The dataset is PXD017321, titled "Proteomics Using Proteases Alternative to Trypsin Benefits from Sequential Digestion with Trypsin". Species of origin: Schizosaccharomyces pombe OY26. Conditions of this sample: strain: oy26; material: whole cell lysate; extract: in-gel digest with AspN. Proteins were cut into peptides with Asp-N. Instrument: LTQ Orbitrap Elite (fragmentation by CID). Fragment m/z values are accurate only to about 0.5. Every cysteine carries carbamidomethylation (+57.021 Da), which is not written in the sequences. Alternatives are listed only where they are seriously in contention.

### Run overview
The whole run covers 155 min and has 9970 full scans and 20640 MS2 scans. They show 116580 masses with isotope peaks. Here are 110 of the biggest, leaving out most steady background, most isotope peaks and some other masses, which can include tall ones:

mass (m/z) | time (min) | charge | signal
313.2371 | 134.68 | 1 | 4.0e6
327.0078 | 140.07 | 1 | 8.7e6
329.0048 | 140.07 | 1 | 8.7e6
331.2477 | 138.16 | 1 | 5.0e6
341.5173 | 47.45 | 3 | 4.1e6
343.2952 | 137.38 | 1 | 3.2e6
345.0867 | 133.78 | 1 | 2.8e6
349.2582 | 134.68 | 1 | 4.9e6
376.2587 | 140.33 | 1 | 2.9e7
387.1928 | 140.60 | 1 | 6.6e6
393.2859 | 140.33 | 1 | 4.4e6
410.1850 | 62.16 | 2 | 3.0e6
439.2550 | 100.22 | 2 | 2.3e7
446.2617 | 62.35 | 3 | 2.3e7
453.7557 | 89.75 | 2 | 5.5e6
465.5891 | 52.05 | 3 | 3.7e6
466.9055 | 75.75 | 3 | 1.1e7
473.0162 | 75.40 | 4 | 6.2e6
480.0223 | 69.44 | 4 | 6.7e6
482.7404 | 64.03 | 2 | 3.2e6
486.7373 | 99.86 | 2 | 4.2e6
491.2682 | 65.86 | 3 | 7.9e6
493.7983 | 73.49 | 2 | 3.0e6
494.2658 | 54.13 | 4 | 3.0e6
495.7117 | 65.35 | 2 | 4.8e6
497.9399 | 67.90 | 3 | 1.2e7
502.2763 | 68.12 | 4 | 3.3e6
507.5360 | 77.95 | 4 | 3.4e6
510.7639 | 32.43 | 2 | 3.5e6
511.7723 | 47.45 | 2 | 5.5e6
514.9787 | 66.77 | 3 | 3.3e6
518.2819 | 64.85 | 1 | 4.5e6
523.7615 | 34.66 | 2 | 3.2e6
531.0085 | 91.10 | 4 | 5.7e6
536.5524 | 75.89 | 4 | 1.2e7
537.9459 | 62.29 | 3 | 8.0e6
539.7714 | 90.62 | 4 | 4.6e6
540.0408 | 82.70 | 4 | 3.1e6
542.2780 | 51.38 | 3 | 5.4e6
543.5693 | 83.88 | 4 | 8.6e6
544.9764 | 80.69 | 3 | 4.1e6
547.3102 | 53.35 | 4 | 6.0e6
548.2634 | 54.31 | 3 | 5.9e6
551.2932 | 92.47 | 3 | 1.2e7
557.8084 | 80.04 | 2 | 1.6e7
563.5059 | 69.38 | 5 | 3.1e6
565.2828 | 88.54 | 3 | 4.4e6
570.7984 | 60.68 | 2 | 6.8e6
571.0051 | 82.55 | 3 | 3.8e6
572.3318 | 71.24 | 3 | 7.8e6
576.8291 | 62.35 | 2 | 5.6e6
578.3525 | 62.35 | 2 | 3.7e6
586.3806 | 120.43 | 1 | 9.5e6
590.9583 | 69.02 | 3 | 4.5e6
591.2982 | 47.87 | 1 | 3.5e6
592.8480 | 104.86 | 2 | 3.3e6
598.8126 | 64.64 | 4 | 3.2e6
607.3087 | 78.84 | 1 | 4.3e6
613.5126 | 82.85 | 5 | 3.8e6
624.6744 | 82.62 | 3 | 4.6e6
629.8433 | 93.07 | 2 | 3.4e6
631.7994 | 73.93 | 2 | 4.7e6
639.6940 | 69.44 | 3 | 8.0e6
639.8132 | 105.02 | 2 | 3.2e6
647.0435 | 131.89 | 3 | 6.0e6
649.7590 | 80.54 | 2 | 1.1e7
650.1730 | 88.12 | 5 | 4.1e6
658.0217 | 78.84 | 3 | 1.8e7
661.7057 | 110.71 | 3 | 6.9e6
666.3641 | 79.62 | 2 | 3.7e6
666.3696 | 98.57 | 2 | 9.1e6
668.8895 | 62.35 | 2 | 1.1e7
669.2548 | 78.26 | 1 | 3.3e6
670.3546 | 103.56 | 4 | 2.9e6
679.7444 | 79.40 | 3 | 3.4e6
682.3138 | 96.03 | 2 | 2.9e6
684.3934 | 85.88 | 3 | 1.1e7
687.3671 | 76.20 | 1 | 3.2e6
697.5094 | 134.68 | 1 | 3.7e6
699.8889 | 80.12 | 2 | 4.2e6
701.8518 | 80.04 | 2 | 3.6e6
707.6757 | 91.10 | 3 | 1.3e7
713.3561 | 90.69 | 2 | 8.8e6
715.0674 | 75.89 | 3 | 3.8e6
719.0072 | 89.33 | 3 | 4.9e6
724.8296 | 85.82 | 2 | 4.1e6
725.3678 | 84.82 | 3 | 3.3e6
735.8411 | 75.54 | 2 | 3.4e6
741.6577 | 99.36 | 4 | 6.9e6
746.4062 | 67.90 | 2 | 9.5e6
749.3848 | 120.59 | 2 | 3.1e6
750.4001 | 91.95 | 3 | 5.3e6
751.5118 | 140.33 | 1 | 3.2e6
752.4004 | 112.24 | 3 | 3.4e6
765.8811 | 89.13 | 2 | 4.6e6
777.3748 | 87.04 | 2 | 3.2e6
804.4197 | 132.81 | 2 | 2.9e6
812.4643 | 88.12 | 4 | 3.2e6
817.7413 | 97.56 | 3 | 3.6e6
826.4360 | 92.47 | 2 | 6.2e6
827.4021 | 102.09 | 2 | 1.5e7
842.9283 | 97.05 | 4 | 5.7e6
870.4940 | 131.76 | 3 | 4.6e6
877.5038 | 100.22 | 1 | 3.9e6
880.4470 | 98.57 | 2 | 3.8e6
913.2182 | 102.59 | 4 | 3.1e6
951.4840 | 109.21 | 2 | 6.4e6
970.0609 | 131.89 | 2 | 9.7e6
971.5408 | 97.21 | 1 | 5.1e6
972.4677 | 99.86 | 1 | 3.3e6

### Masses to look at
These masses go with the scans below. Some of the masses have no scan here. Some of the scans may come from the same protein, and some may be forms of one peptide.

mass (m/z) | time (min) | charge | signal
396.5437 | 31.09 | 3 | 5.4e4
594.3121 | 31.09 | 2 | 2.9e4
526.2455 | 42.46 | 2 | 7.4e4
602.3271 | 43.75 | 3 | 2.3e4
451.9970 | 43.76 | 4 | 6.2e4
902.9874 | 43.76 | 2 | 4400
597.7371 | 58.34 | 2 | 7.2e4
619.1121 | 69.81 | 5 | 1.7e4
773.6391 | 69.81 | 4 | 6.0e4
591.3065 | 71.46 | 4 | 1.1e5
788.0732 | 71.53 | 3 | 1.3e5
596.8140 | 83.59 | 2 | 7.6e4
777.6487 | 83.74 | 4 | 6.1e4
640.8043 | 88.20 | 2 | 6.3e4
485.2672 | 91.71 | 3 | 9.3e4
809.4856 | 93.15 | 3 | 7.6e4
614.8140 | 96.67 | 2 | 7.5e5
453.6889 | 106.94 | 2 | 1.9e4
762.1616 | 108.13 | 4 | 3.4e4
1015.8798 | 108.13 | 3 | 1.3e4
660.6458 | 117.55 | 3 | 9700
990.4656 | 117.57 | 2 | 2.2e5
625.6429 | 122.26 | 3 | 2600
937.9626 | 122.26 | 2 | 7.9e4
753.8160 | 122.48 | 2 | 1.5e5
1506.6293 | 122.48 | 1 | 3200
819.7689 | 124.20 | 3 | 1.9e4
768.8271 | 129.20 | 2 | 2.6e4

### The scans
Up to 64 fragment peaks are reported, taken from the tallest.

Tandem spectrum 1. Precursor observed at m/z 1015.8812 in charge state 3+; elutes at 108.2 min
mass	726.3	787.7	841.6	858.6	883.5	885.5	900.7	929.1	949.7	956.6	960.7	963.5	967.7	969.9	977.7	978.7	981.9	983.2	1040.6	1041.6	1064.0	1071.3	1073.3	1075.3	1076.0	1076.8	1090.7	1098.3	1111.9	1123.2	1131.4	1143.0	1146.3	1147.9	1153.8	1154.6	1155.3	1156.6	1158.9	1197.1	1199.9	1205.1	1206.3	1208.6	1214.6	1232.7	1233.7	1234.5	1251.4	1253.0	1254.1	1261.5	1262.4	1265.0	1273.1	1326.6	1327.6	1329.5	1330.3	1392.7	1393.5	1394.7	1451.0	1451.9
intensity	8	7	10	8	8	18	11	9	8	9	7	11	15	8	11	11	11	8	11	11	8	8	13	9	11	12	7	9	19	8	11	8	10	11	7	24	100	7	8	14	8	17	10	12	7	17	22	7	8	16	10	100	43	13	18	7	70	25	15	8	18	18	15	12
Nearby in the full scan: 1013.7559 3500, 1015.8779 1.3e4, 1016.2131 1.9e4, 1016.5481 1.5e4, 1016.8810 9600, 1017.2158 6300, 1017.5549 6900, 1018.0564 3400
Candidates:
  DFMMGGVSAAVSKTAAAPIERVKLLIQNQ, probability 0.99
Annotation: y12 2+ (726.3), y25 3+ (841.6), y16 2+ (883.5), y19 2+ (1040.6), y20 2+ (1076.0), y9 (1111.9), b12 (1153.8), y24 2+ (1232.7), y25 2+ (1261.5), b25 2+ (1273.1), b26 2+ (1329.5), y27 2+ (1392.7), b27 2+ (1393.5), y12 (1451.0), y12 13C (1451.9)

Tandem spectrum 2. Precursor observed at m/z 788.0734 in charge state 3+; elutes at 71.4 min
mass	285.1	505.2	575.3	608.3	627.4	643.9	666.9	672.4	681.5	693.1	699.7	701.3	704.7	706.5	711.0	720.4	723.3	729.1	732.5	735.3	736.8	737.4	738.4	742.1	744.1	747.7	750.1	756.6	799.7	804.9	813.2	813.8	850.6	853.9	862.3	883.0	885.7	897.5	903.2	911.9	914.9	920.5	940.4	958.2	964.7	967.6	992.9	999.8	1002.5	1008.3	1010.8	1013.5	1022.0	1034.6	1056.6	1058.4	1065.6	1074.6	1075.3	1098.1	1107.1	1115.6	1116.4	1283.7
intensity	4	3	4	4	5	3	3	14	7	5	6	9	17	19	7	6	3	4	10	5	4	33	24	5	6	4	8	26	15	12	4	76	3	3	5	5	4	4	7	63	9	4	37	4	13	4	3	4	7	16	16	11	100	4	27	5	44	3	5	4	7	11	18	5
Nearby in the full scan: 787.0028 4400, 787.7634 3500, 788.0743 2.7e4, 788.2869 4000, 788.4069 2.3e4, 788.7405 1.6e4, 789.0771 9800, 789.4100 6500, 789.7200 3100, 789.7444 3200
Candidates:
  DVKSYIKSSGYRQIPVGYSTN, probability 0.99
Annotation: b12 2+ (693.1), b6 (706.5), y7-NH3 (720.4), y7 (737.4), y20 3+ (750.1), b14-H2O 2+ or b14-NH3 2+ (804.9), b14 2+ (813.8), y8 (850.6), b15 2+ (862.3), y16 2+ (885.7), b16 2+ (911.9), b17 2+ (940.4), y18 2+ (1010.8), b18 2+ (1022.0), y19 2+ (1074.6)

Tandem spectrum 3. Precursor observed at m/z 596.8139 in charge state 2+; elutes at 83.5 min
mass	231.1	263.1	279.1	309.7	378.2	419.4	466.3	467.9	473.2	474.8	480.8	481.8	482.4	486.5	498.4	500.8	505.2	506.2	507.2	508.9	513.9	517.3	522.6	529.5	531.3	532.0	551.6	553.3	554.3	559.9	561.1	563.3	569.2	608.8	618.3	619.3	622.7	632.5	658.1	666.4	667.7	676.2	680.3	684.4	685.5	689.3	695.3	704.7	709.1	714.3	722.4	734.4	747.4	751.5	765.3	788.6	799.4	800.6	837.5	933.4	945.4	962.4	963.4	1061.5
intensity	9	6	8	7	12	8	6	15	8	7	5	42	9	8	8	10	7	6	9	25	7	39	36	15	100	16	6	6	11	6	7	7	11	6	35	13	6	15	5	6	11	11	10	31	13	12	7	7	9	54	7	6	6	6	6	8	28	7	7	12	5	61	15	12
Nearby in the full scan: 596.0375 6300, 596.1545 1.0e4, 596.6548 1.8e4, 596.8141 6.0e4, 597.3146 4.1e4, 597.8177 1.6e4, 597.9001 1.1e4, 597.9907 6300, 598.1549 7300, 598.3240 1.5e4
Candidates:
  DAKQQLDYVL, probability 0.99
Annotation: y2 (231.1), b8 2+ (481.8), b9 2+ (531.3), b5-H2O (553.3), b5-NH3 (554.3), b6-H2O (666.4), b6 (684.4), b6 13C (685.5), b7 (799.4), b7 13C (800.6), b8-NH3 (945.4), b8 (962.4), b8 13C (963.4), b9 (1061.5)

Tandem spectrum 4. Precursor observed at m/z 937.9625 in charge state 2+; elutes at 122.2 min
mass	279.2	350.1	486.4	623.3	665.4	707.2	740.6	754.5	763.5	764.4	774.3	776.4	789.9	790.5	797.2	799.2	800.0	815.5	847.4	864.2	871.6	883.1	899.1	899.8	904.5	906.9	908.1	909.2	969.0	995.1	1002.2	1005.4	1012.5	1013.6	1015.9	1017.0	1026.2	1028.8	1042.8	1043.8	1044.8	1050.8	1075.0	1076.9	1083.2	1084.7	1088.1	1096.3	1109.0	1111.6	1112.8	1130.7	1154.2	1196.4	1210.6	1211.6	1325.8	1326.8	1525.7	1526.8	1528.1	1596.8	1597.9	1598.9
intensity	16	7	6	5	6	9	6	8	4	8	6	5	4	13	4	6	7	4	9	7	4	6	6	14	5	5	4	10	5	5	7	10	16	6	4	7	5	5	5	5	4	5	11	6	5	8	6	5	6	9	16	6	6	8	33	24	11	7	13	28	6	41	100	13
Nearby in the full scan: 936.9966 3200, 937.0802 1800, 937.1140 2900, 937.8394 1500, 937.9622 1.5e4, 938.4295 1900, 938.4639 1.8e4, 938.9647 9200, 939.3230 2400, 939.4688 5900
Candidates:
  DLFSRYTEVVDSLAPY, probability 0.99
Annotation: y2 (279.2), y3 (350.1), y6 (665.4), y12 2+ or b12 2+ (707.2), a6 (754.5), y7 or b6-H2O (764.4), b15 2+ (847.4), b8 (1012.5), b8 13C (1013.6), b9 (1111.6), b10 (1210.6), b10 13C (1211.6), b11 (1325.8), b11 13C (1326.8), b13 (1525.7), b14 (1596.8)

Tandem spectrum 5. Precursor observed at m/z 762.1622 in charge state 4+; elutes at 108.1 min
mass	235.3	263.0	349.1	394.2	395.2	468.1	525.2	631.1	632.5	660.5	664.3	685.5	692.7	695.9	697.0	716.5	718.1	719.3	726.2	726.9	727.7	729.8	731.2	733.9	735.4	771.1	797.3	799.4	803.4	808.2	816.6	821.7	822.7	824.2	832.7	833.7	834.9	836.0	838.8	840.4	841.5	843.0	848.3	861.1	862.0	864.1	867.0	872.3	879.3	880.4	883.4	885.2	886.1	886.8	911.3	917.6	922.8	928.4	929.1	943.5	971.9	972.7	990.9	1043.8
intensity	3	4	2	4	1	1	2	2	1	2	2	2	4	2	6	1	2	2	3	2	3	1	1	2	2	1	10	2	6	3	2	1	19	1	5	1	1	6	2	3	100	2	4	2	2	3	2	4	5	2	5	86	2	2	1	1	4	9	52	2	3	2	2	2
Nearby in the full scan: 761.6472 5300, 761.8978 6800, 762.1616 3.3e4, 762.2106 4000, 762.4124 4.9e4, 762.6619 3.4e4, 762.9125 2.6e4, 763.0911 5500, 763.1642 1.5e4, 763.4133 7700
Candidates:
  DFMMGGVSAAVSKTAAAPIERVKLLIQNQ, probability 0.99
Annotation: a2 (235.3), b2 (263.0), b3 (394.2), b3 13C (395.2), y12 2+ (726.2), y15 2+ (832.7), y25 3+ (841.5), y26 3+ (885.2), y27 3+ (928.4)

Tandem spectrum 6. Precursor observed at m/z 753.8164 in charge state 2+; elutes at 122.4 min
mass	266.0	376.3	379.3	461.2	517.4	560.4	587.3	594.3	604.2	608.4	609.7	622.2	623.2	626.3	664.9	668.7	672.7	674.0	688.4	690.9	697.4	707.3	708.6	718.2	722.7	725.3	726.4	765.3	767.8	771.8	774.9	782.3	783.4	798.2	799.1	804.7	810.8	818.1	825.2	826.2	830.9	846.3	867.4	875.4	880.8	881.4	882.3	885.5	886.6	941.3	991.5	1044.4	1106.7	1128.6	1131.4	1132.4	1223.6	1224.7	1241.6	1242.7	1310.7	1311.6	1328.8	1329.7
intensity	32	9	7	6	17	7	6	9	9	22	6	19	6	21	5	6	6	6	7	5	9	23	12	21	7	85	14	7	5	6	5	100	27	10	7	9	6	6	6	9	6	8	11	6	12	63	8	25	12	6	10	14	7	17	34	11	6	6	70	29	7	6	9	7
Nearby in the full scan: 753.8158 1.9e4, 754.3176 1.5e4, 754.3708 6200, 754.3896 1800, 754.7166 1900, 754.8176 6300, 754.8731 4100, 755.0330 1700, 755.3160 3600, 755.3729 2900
Candidates:
  DLFSYVCNEISC, probability 0.99
Annotation: y2 (266.0), b3 (376.3), y3 (379.3), y5-H2O (604.2), b5-H2O (608.4), y5 (622.2), y5 13C (623.2), b5 (626.3), b6-H2O (707.3), b6 (725.3), b6 13C (726.4), y6-NH3 (765.3), y6 (782.3), y6 13C (783.4), b7-H2O (867.4), y7 (881.4), y7 13C (882.3), b7 (885.5), b7 13C (886.6), y8 (1044.4), b9 (1128.6), y9 (1131.4), y9 13C (1132.4), b10-H2O (1223.6), b10 (1241.6), b10 13C (1242.7), b11-H2O (1310.7)

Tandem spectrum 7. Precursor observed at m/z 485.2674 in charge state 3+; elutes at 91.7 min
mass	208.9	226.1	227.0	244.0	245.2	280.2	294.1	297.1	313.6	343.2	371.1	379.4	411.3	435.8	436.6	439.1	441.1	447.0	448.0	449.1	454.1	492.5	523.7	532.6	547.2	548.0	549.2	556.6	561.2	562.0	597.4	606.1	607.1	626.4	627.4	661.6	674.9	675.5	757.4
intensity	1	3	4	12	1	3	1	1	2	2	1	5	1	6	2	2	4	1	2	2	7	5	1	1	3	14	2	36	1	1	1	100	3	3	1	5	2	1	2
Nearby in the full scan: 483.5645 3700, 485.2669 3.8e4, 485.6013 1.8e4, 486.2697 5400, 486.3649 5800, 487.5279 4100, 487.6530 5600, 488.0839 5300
Candidates:
  DQVQLLMFGKKF, probability 0.99
Annotation: b2-H2O (226.1), b2-NH3 (227.0), b2 (244.0), b3 (343.2), y6 2+ (379.4), y7 2+ (435.8), y8 2+ (492.5), y9-NH3 2+ (548.0), y9 2+ (556.6), y10 2+ (606.1), y5 (626.4), y5 13C (627.4)

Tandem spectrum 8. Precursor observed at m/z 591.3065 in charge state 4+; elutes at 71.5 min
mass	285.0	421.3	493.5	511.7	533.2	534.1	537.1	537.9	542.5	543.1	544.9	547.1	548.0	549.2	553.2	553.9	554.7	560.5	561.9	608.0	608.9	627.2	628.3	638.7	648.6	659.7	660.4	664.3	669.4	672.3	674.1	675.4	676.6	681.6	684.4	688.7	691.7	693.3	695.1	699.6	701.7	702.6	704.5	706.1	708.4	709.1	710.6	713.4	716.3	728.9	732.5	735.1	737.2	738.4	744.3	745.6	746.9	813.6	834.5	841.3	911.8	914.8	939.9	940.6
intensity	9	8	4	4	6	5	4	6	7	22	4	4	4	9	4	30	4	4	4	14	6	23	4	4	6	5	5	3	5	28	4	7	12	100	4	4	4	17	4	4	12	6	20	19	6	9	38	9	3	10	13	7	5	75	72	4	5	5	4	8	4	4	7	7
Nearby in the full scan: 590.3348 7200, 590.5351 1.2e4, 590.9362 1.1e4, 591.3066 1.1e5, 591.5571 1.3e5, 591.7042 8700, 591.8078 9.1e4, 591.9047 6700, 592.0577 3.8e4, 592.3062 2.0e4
Same neutral mass as scan 2, in a different charge state and at about the same time. Recurring here: that scan's b6, b12 2+ and y7.
Candidates:
  DVKSYIKSSGYRQIPVGYSTN, probability 0.99
Annotation: b17 3+ (627.2), b18 3+ (681.6), b12 2+ (693.3), b6 (706.1), b19 3+ (710.6), y7 (737.2), b20 3+ (744.3), b7 (834.5)

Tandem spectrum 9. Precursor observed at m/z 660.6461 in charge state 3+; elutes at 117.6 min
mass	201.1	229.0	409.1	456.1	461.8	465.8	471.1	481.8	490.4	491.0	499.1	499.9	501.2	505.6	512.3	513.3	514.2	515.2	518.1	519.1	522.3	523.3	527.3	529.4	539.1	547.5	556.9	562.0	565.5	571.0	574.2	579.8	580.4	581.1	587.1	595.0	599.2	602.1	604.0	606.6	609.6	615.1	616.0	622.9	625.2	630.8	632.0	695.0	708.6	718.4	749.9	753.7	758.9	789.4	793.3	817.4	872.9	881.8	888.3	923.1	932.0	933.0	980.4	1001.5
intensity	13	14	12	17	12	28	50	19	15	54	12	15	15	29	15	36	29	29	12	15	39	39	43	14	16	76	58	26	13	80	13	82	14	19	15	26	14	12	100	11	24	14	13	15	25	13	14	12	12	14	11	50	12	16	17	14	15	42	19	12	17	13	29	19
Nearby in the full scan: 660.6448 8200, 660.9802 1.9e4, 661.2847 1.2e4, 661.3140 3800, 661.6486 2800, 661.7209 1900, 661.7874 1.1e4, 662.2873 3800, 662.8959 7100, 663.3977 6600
Candidates:
  DLAQPYEAISSSDPTWTV, probability 0.90
Annotation: a2 or y2-H2O (201.1), b2 (229.0), b9 2+ (501.2), b12 2+ (632.0), y6 (718.4), b7 (817.4), b16 2+ (881.8), b8 (888.3), b17 2+ (932.0), b9 (1001.5)

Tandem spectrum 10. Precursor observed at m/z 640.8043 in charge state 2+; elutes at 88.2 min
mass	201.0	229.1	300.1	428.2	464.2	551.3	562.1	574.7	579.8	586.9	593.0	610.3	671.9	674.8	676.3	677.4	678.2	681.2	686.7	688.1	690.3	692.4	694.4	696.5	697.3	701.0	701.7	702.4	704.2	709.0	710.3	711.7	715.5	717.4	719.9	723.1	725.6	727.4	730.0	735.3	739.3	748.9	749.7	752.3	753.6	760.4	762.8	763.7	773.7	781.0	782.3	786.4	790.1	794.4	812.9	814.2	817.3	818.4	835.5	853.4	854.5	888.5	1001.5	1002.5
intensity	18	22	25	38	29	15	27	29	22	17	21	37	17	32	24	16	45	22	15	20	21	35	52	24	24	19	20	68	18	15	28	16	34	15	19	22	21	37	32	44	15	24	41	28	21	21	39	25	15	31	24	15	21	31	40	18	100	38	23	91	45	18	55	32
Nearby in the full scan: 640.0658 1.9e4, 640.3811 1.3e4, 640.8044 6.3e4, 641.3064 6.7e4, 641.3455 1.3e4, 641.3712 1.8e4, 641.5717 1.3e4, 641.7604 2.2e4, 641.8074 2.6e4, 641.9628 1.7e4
Relative to scan 9, this peptide measures about 699.32 Da lighter. Recurring here: scan 9's b2, b7, b8 and b9.
Candidates:
  DLAQPYEAISSS, probability 0.99
Annotation: a2 (201.0), b2 (229.1), b3 (300.1), b4 (428.2), y5 (464.2), b7 (817.3), b7 13C (818.4), y8 (853.4), y8 13C (854.5), b8 (888.5), b9 (1001.5), b9 13C (1002.5)

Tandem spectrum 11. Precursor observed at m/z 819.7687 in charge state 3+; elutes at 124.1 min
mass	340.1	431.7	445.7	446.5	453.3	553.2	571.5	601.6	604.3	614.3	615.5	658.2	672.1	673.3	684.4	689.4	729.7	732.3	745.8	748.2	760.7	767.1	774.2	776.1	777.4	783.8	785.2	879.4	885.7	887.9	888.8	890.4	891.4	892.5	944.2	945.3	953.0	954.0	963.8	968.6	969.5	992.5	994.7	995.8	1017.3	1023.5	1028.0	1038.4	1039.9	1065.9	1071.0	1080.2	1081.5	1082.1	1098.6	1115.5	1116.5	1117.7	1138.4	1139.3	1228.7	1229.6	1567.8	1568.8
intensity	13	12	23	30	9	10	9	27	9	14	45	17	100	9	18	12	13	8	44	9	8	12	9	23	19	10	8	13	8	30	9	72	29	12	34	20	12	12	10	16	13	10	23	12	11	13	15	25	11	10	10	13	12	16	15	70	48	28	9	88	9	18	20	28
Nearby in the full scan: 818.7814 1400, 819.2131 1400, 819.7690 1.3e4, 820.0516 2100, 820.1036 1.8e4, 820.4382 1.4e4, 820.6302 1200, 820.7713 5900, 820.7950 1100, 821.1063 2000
Candidates:
  DKEKIYIPELIFGNLLTSSNY, probability 0.99
Annotation: b7 2+ (445.7), y5-H2O (553.2), b5 (614.3), b10 2+ (615.5), b11 2+ (672.1), y6 (684.4), b12 2+ (745.8), b13 2+ (774.2), b6 (777.4), b7 (890.4), b7 13C (891.4), b16 2+ (944.2), b17 2+ (994.7), b19 2+ (1081.5), b9-H2O or y19-H2O 2+ (1098.6), y10 (1115.5), b20 2+ (1138.4), y11 (1228.7), b10 (1229.6), y14 (1567.8)

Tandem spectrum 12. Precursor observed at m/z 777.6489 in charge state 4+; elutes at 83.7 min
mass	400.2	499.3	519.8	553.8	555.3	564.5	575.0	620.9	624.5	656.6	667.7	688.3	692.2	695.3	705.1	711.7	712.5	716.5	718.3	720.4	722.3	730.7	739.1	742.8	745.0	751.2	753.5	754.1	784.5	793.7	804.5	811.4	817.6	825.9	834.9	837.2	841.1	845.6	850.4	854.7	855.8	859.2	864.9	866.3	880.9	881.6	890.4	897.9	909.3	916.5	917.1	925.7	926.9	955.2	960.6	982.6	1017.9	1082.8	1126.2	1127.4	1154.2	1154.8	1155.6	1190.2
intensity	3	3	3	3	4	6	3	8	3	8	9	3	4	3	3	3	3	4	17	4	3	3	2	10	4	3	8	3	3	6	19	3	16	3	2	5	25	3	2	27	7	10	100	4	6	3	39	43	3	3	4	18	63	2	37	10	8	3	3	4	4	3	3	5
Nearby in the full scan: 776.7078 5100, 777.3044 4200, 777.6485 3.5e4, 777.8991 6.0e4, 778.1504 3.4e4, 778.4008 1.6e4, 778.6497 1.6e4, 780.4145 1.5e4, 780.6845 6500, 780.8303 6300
Candidates:
  DNTSVAAAAGSEALAATTATNASPFSARSRKL, probability 0.99
Annotation: b5-H2O (499.3), y12 2+ (667.7), y13 2+ (718.3), b17-H2O 2+ or b17-NH3 2+ (742.8), y14 2+ (753.5), y7 (817.6), y26 3+ (841.1), y16 2+ (854.7), y27 3+ (864.9), y17 2+ (890.4), y28 3+ (897.9), y18 2+ (925.7), y29 3+ (926.9), y30 3+ (960.6), y20 2+ (1017.9), y23 2+ (1154.2)

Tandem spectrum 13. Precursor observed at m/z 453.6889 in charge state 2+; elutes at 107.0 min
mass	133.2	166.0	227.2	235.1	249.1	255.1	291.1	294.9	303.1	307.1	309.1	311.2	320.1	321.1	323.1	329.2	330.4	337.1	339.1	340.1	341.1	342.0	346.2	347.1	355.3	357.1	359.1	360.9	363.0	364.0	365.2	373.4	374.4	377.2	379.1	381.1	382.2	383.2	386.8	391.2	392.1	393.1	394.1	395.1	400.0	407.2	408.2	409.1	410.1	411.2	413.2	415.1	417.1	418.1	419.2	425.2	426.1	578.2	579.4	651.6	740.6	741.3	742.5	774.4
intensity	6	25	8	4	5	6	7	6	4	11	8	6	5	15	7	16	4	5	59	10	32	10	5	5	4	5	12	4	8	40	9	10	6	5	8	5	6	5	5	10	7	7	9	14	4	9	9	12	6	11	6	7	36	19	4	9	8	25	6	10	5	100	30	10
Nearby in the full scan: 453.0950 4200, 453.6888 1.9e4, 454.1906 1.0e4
Candidates:
  DPMAYYF, probability 0.40
Annotation: y1 (166.0), y2-H2O (311.2), y2 (329.2), b4 (415.1), b5 (578.2), b5 13C (579.4), b6 (741.3), b6 13C (742.5)

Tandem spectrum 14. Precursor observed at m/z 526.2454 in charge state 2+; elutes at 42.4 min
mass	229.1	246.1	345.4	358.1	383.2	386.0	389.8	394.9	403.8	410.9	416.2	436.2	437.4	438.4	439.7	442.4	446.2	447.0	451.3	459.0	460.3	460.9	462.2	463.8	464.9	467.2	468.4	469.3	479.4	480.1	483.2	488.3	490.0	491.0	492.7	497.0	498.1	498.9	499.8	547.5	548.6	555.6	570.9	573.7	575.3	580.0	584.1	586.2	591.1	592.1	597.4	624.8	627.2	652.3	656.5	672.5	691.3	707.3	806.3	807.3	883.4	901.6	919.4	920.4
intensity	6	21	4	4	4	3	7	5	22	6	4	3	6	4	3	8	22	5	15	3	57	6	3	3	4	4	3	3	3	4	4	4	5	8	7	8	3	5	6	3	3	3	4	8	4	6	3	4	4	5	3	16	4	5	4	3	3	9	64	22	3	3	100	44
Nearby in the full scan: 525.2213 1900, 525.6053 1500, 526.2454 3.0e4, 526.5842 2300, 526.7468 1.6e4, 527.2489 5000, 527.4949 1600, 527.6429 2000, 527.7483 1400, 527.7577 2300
Candidates:
  DSTRSCVIN, probability 0.99
Annotation: y2 (246.1), b7 2+ (403.8), b8-H2O 2+ (451.3), b4 (460.3), y5-NH3 (575.3), b6 (707.3), b7 (806.3), b7 13C (807.3), b8 (919.4), b8 13C (920.4)

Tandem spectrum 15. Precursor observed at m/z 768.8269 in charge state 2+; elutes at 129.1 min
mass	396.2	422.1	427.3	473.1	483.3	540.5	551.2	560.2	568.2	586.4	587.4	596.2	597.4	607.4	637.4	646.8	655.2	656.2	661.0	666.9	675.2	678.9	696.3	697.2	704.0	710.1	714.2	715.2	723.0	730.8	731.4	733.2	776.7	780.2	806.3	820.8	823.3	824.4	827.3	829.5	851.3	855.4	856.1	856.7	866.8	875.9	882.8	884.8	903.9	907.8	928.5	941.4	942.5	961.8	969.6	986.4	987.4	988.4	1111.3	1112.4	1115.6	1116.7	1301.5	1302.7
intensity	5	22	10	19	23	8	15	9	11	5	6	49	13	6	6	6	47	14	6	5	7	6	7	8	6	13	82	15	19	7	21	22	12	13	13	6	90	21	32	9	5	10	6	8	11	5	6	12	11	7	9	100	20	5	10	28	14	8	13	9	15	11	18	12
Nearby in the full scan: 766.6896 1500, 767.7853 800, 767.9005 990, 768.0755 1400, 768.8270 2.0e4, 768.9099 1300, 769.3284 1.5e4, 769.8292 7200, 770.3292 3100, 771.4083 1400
Candidates:
  DFYGINIYEWCG, probability 0.99
Annotation: y3 (422.1), y4 (551.2), a5 (568.2), b5 (596.2), y5-H2O (696.3), y5-NH3 (697.2), y5 (714.2), y5 13C (715.2), b7-NH3 (806.3), b7 (823.3), b7 13C (824.4), y6 (827.3), y7 (941.4), y7 13C (942.5), b8 (986.4), b8 13C (987.4), y9 (1111.3), y9 13C (1112.4), b9 (1115.6), b9 13C (1116.7), b10 (1301.5), b10 13C (1302.7)

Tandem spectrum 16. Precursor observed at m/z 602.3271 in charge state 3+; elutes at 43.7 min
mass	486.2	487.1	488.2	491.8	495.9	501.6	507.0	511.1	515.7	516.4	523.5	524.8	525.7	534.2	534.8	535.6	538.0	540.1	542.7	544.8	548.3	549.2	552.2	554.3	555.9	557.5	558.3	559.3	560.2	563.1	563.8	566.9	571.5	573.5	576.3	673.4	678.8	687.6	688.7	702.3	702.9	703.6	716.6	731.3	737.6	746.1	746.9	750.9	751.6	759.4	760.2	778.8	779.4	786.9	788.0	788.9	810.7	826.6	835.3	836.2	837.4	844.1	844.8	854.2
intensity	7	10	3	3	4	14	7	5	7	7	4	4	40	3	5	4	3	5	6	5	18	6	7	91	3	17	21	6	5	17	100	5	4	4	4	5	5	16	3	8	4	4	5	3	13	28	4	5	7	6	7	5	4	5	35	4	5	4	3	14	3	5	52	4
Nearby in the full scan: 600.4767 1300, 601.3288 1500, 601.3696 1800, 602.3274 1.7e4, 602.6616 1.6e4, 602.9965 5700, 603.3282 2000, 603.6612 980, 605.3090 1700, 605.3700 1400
Candidates:
  DAKSAKKGGERQFNGLV, probability 0.99
Annotation: b10 2+ (487.1), b15 3+ (525.7), b13 2+ or y13 2+ (702.3), y14 2+ (746.1), b15 2+ (788.0), b16 2+ (844.8)

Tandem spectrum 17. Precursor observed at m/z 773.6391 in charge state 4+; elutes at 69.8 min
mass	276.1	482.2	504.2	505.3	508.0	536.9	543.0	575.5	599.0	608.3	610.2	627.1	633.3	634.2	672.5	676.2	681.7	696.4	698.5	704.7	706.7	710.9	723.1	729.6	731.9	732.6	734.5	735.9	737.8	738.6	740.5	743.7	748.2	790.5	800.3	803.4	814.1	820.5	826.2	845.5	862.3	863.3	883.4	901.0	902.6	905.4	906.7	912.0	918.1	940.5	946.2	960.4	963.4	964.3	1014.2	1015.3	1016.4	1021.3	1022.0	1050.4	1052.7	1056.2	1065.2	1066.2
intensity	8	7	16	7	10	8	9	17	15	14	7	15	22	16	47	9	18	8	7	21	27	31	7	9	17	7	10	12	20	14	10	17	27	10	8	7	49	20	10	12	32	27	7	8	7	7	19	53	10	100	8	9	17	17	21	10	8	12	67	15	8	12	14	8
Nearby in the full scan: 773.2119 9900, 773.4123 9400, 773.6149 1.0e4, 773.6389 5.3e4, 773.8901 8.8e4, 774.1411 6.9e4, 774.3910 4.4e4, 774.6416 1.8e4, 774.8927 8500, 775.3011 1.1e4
Candidates:
  DVKSYIKSSGYRQIPVGYSTNDEEVTR, probability 0.99
Annotation: y2 (276.1), y8 2+ (482.2), y4 (504.2), y4 13C (505.3), y5 (633.3), y6 (748.2), y14 2+ (790.5), y7 or b15 2+ (862.3), b16-H2O 2+ (902.6), b24 3+ (906.7), b16 2+ (912.0), y8 (963.4), y17 2+ (1014.2), b18 2+ (1022.0), y9 (1050.4), b19-H2O 2+ (1056.2), b19 2+ (1065.2)

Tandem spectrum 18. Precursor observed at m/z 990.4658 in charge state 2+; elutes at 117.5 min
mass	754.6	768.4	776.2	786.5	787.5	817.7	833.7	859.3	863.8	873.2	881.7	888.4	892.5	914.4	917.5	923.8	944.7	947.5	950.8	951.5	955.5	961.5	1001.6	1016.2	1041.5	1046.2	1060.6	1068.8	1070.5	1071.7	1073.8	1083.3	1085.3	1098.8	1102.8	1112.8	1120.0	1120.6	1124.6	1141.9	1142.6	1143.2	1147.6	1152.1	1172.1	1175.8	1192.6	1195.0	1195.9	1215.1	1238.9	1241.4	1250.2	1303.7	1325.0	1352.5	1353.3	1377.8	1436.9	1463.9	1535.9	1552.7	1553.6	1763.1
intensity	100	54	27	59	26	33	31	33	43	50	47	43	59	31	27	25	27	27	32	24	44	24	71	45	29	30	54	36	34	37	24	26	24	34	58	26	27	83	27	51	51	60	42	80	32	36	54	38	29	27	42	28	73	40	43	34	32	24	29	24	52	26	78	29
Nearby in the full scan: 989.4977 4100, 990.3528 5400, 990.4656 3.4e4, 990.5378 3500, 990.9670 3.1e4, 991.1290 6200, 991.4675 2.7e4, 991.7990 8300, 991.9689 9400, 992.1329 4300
Relative to scan 10, this peptide measures about 699.32 Da heavier. Recurring here: scan 10's b8 and b9. Shifted by that mass: that scan's y8 to 1552.7 (y14 here).
Candidates:
  DLAQPYEAISSSDPTWTV, probability 0.90
Annotation: b8 (888.4), y8 (892.5), y9-H2O (961.5), b9 (1001.6), b11 (1175.8), b13 (1377.8), y14 (1552.7)

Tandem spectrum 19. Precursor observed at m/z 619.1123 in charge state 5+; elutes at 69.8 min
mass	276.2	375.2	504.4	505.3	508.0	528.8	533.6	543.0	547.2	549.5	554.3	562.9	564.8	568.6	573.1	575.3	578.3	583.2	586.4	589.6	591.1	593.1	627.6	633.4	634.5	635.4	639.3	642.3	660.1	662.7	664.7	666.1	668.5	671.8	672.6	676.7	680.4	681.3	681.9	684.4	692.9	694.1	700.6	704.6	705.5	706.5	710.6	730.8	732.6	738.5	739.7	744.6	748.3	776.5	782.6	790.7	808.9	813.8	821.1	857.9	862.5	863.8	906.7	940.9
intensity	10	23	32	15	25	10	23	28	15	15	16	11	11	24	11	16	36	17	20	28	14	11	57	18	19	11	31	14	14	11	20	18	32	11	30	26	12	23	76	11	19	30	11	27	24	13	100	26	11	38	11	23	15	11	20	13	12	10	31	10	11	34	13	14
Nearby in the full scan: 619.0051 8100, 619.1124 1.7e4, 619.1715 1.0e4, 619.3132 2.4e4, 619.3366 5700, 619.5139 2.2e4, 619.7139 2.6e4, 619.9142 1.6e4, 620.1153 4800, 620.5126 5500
The same neutral mass as scan 17, in a different charge state and at about the same time. Shared peaks include that scan's y2, y4, y5 and y6.
Candidates:
  DVKSYIKSSGYRQIPVGYSTNDEEVTR, probability 0.99
Annotation: y2 (276.2), y3 (375.2), y4 (504.4), b5-H2O or b15 3+ (575.3), y5 (633.4), b12 2+ (692.9), b19 3+ (710.6), y6 (748.3), b14 2+ (813.8), b23 3+ (863.8)

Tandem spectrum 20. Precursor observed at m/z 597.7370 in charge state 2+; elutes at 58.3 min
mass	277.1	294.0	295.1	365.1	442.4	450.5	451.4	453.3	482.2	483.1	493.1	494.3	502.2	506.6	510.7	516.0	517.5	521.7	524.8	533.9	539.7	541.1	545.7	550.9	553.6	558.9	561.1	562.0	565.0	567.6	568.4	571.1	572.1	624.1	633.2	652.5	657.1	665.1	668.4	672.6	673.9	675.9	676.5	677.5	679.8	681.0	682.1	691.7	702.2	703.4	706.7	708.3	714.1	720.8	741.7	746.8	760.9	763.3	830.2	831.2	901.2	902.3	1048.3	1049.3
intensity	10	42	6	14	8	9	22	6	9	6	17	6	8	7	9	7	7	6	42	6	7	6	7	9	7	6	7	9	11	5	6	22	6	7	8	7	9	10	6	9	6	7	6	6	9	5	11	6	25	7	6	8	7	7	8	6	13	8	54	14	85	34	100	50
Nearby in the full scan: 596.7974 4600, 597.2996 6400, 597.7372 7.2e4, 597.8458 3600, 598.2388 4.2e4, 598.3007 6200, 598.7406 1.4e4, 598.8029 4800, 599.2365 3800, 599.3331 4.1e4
Candidates:
  DHSACMQAFQ, probability 0.99
Annotation: y2-NH3 (277.1), y2 (294.0), y3 (365.1), y4 (493.1), y4 13C (494.3), b9 2+ (524.8), b5 (571.1), b5 13C (572.1), y5 (624.1), b6 (702.2), b6 13C (703.4), b7 (830.2), b7 13C (831.2), b8 (901.2), b8 13C (902.3), b9 (1048.3), b9 13C (1049.3)

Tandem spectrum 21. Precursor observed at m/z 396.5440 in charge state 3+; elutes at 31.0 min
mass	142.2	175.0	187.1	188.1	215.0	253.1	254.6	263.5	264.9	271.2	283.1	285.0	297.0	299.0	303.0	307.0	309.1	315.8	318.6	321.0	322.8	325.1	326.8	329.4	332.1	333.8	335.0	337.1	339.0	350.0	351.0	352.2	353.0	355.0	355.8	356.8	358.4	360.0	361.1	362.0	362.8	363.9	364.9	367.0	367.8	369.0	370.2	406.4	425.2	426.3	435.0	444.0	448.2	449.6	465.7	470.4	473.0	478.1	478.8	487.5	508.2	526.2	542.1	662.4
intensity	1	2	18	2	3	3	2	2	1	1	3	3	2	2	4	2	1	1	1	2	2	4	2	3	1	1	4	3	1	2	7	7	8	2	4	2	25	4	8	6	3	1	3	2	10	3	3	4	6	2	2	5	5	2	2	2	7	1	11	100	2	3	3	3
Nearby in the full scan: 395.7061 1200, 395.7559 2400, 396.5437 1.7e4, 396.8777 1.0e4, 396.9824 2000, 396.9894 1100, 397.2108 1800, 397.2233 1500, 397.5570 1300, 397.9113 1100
Candidates:
  DVYRKTYRS, probability 0.95
Annotation: a2 (187.1), b2 (215.0), y8 3+ (358.4), y3 (425.2), y3 13C (426.3), y7 2+ (487.5), y4 (526.2), b5 (662.4)

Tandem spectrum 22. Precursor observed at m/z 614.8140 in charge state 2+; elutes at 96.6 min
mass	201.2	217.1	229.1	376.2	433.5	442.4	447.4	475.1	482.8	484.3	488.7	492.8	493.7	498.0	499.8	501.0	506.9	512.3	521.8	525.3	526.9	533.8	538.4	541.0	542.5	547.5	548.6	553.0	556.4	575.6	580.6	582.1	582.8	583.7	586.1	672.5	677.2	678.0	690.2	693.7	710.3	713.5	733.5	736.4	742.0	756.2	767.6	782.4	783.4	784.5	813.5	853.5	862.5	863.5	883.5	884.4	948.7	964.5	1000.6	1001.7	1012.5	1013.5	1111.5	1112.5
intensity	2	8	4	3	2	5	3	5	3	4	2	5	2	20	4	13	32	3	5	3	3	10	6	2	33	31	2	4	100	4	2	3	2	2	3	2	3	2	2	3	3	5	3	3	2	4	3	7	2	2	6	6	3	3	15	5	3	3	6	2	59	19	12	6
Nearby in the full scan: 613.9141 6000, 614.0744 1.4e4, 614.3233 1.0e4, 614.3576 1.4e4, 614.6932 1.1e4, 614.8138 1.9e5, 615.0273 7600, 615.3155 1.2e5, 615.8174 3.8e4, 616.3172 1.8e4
Candidates:
  DLFSRYTEVV, probability 0.99
Annotation: a2 (201.2), y2 (217.1), b2 (229.1), b3 (376.2), y4 (447.4), b8-H2O 2+ (498.0), y8 2+ (501.0), b8 2+ (506.9), b9-H2O 2+ (547.5), b9 2+ (556.4), b6 (782.4), b6 13C (783.4), y7 (853.5), b7 (883.5), b7 13C (884.4), y8 (1000.6), y8 13C (1001.7), b8 (1012.5), b8 13C (1013.5), b9 (1111.5), b9 13C (1112.5)

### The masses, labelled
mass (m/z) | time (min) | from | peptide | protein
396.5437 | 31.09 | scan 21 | DVYRKTYRS | anc1
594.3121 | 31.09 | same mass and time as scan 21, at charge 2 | DVYRKTYRS | anc1
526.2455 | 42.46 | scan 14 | DSTRSCVIN | gas1
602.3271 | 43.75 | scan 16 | DAKSAKKGGERQFNGLV | anc1
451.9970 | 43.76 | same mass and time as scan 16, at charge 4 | DAKSAKKGGERQFNGLV | anc1
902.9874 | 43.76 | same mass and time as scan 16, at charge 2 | DAKSAKKGGERQFNGLV | anc1
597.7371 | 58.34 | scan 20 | DHSACMQAFQ | gas1
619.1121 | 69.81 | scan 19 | DVKSYIKSSGYRQIPVGYSTNDEEVTR | gas1
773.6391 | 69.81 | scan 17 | DVKSYIKSSGYRQIPVGYSTNDEEVTR | gas1
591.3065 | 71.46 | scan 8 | DVKSYIKSSGYRQIPVGYSTN | gas1
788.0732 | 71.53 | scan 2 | DVKSYIKSSGYRQIPVGYSTN | gas1
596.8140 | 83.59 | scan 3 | DAKQQLDYVL | gas1
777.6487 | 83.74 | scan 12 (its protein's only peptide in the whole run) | DNTSVAAAAGSEALAATTATNASPFSARSRKL | SPAC1B2.03c (rests on one peptide)
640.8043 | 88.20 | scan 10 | DLAQPYEAISSS | gas1
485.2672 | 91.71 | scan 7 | DQVQLLMFGKKF | anc1
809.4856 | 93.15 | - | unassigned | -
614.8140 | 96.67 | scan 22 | DLFSRYTEVV | gas1
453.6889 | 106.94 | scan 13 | DPMAYYF (only a guess) | gas1, if the peptide is right
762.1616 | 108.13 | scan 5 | DFMMGGVSAAVSKTAAAPIERVKLLIQNQ | anc1
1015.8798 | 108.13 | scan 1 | DFMMGGVSAAVSKTAAAPIERVKLLIQNQ | anc1
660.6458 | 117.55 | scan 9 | DLAQPYEAISSSDPTWTV | gas1
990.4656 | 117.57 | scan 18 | DLAQPYEAISSSDPTWTV | gas1
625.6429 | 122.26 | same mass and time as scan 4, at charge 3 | DLFSRYTEVVDSLAPY | gas1
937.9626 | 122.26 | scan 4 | DLFSRYTEVVDSLAPY | gas1
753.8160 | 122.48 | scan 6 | DLFSYVCNEISC | gas1
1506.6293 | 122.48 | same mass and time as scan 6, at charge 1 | DLFSYVCNEISC | gas1
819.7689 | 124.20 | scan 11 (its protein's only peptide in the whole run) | DKEKIYIPELIFGNLLTSSNY | top2 (rests on one peptide)
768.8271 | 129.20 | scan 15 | DFYGINIYEWCG | gas1

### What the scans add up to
- Scans 1, 5, 7, 16 and 21: 4 peptides of ADP,ATP carrier protein (anc1, Q09188). These scans cover residues 30-58, 163-188 and 311-322 of its 322 residues.
- Scans 2, 3, 4, 6, 8, 9, 10, 14, 15, 17, 18, 19, 20 and 22: 11 peptides of 1,3-beta-glucanosyltransferase gas1 (gas1, Q9P378). These scans cover residues 95-104, 113-146, 177-203, 220-231, 371-379, 389-400 and 420-429 of its 542 residues. Scan 13 may belong here too.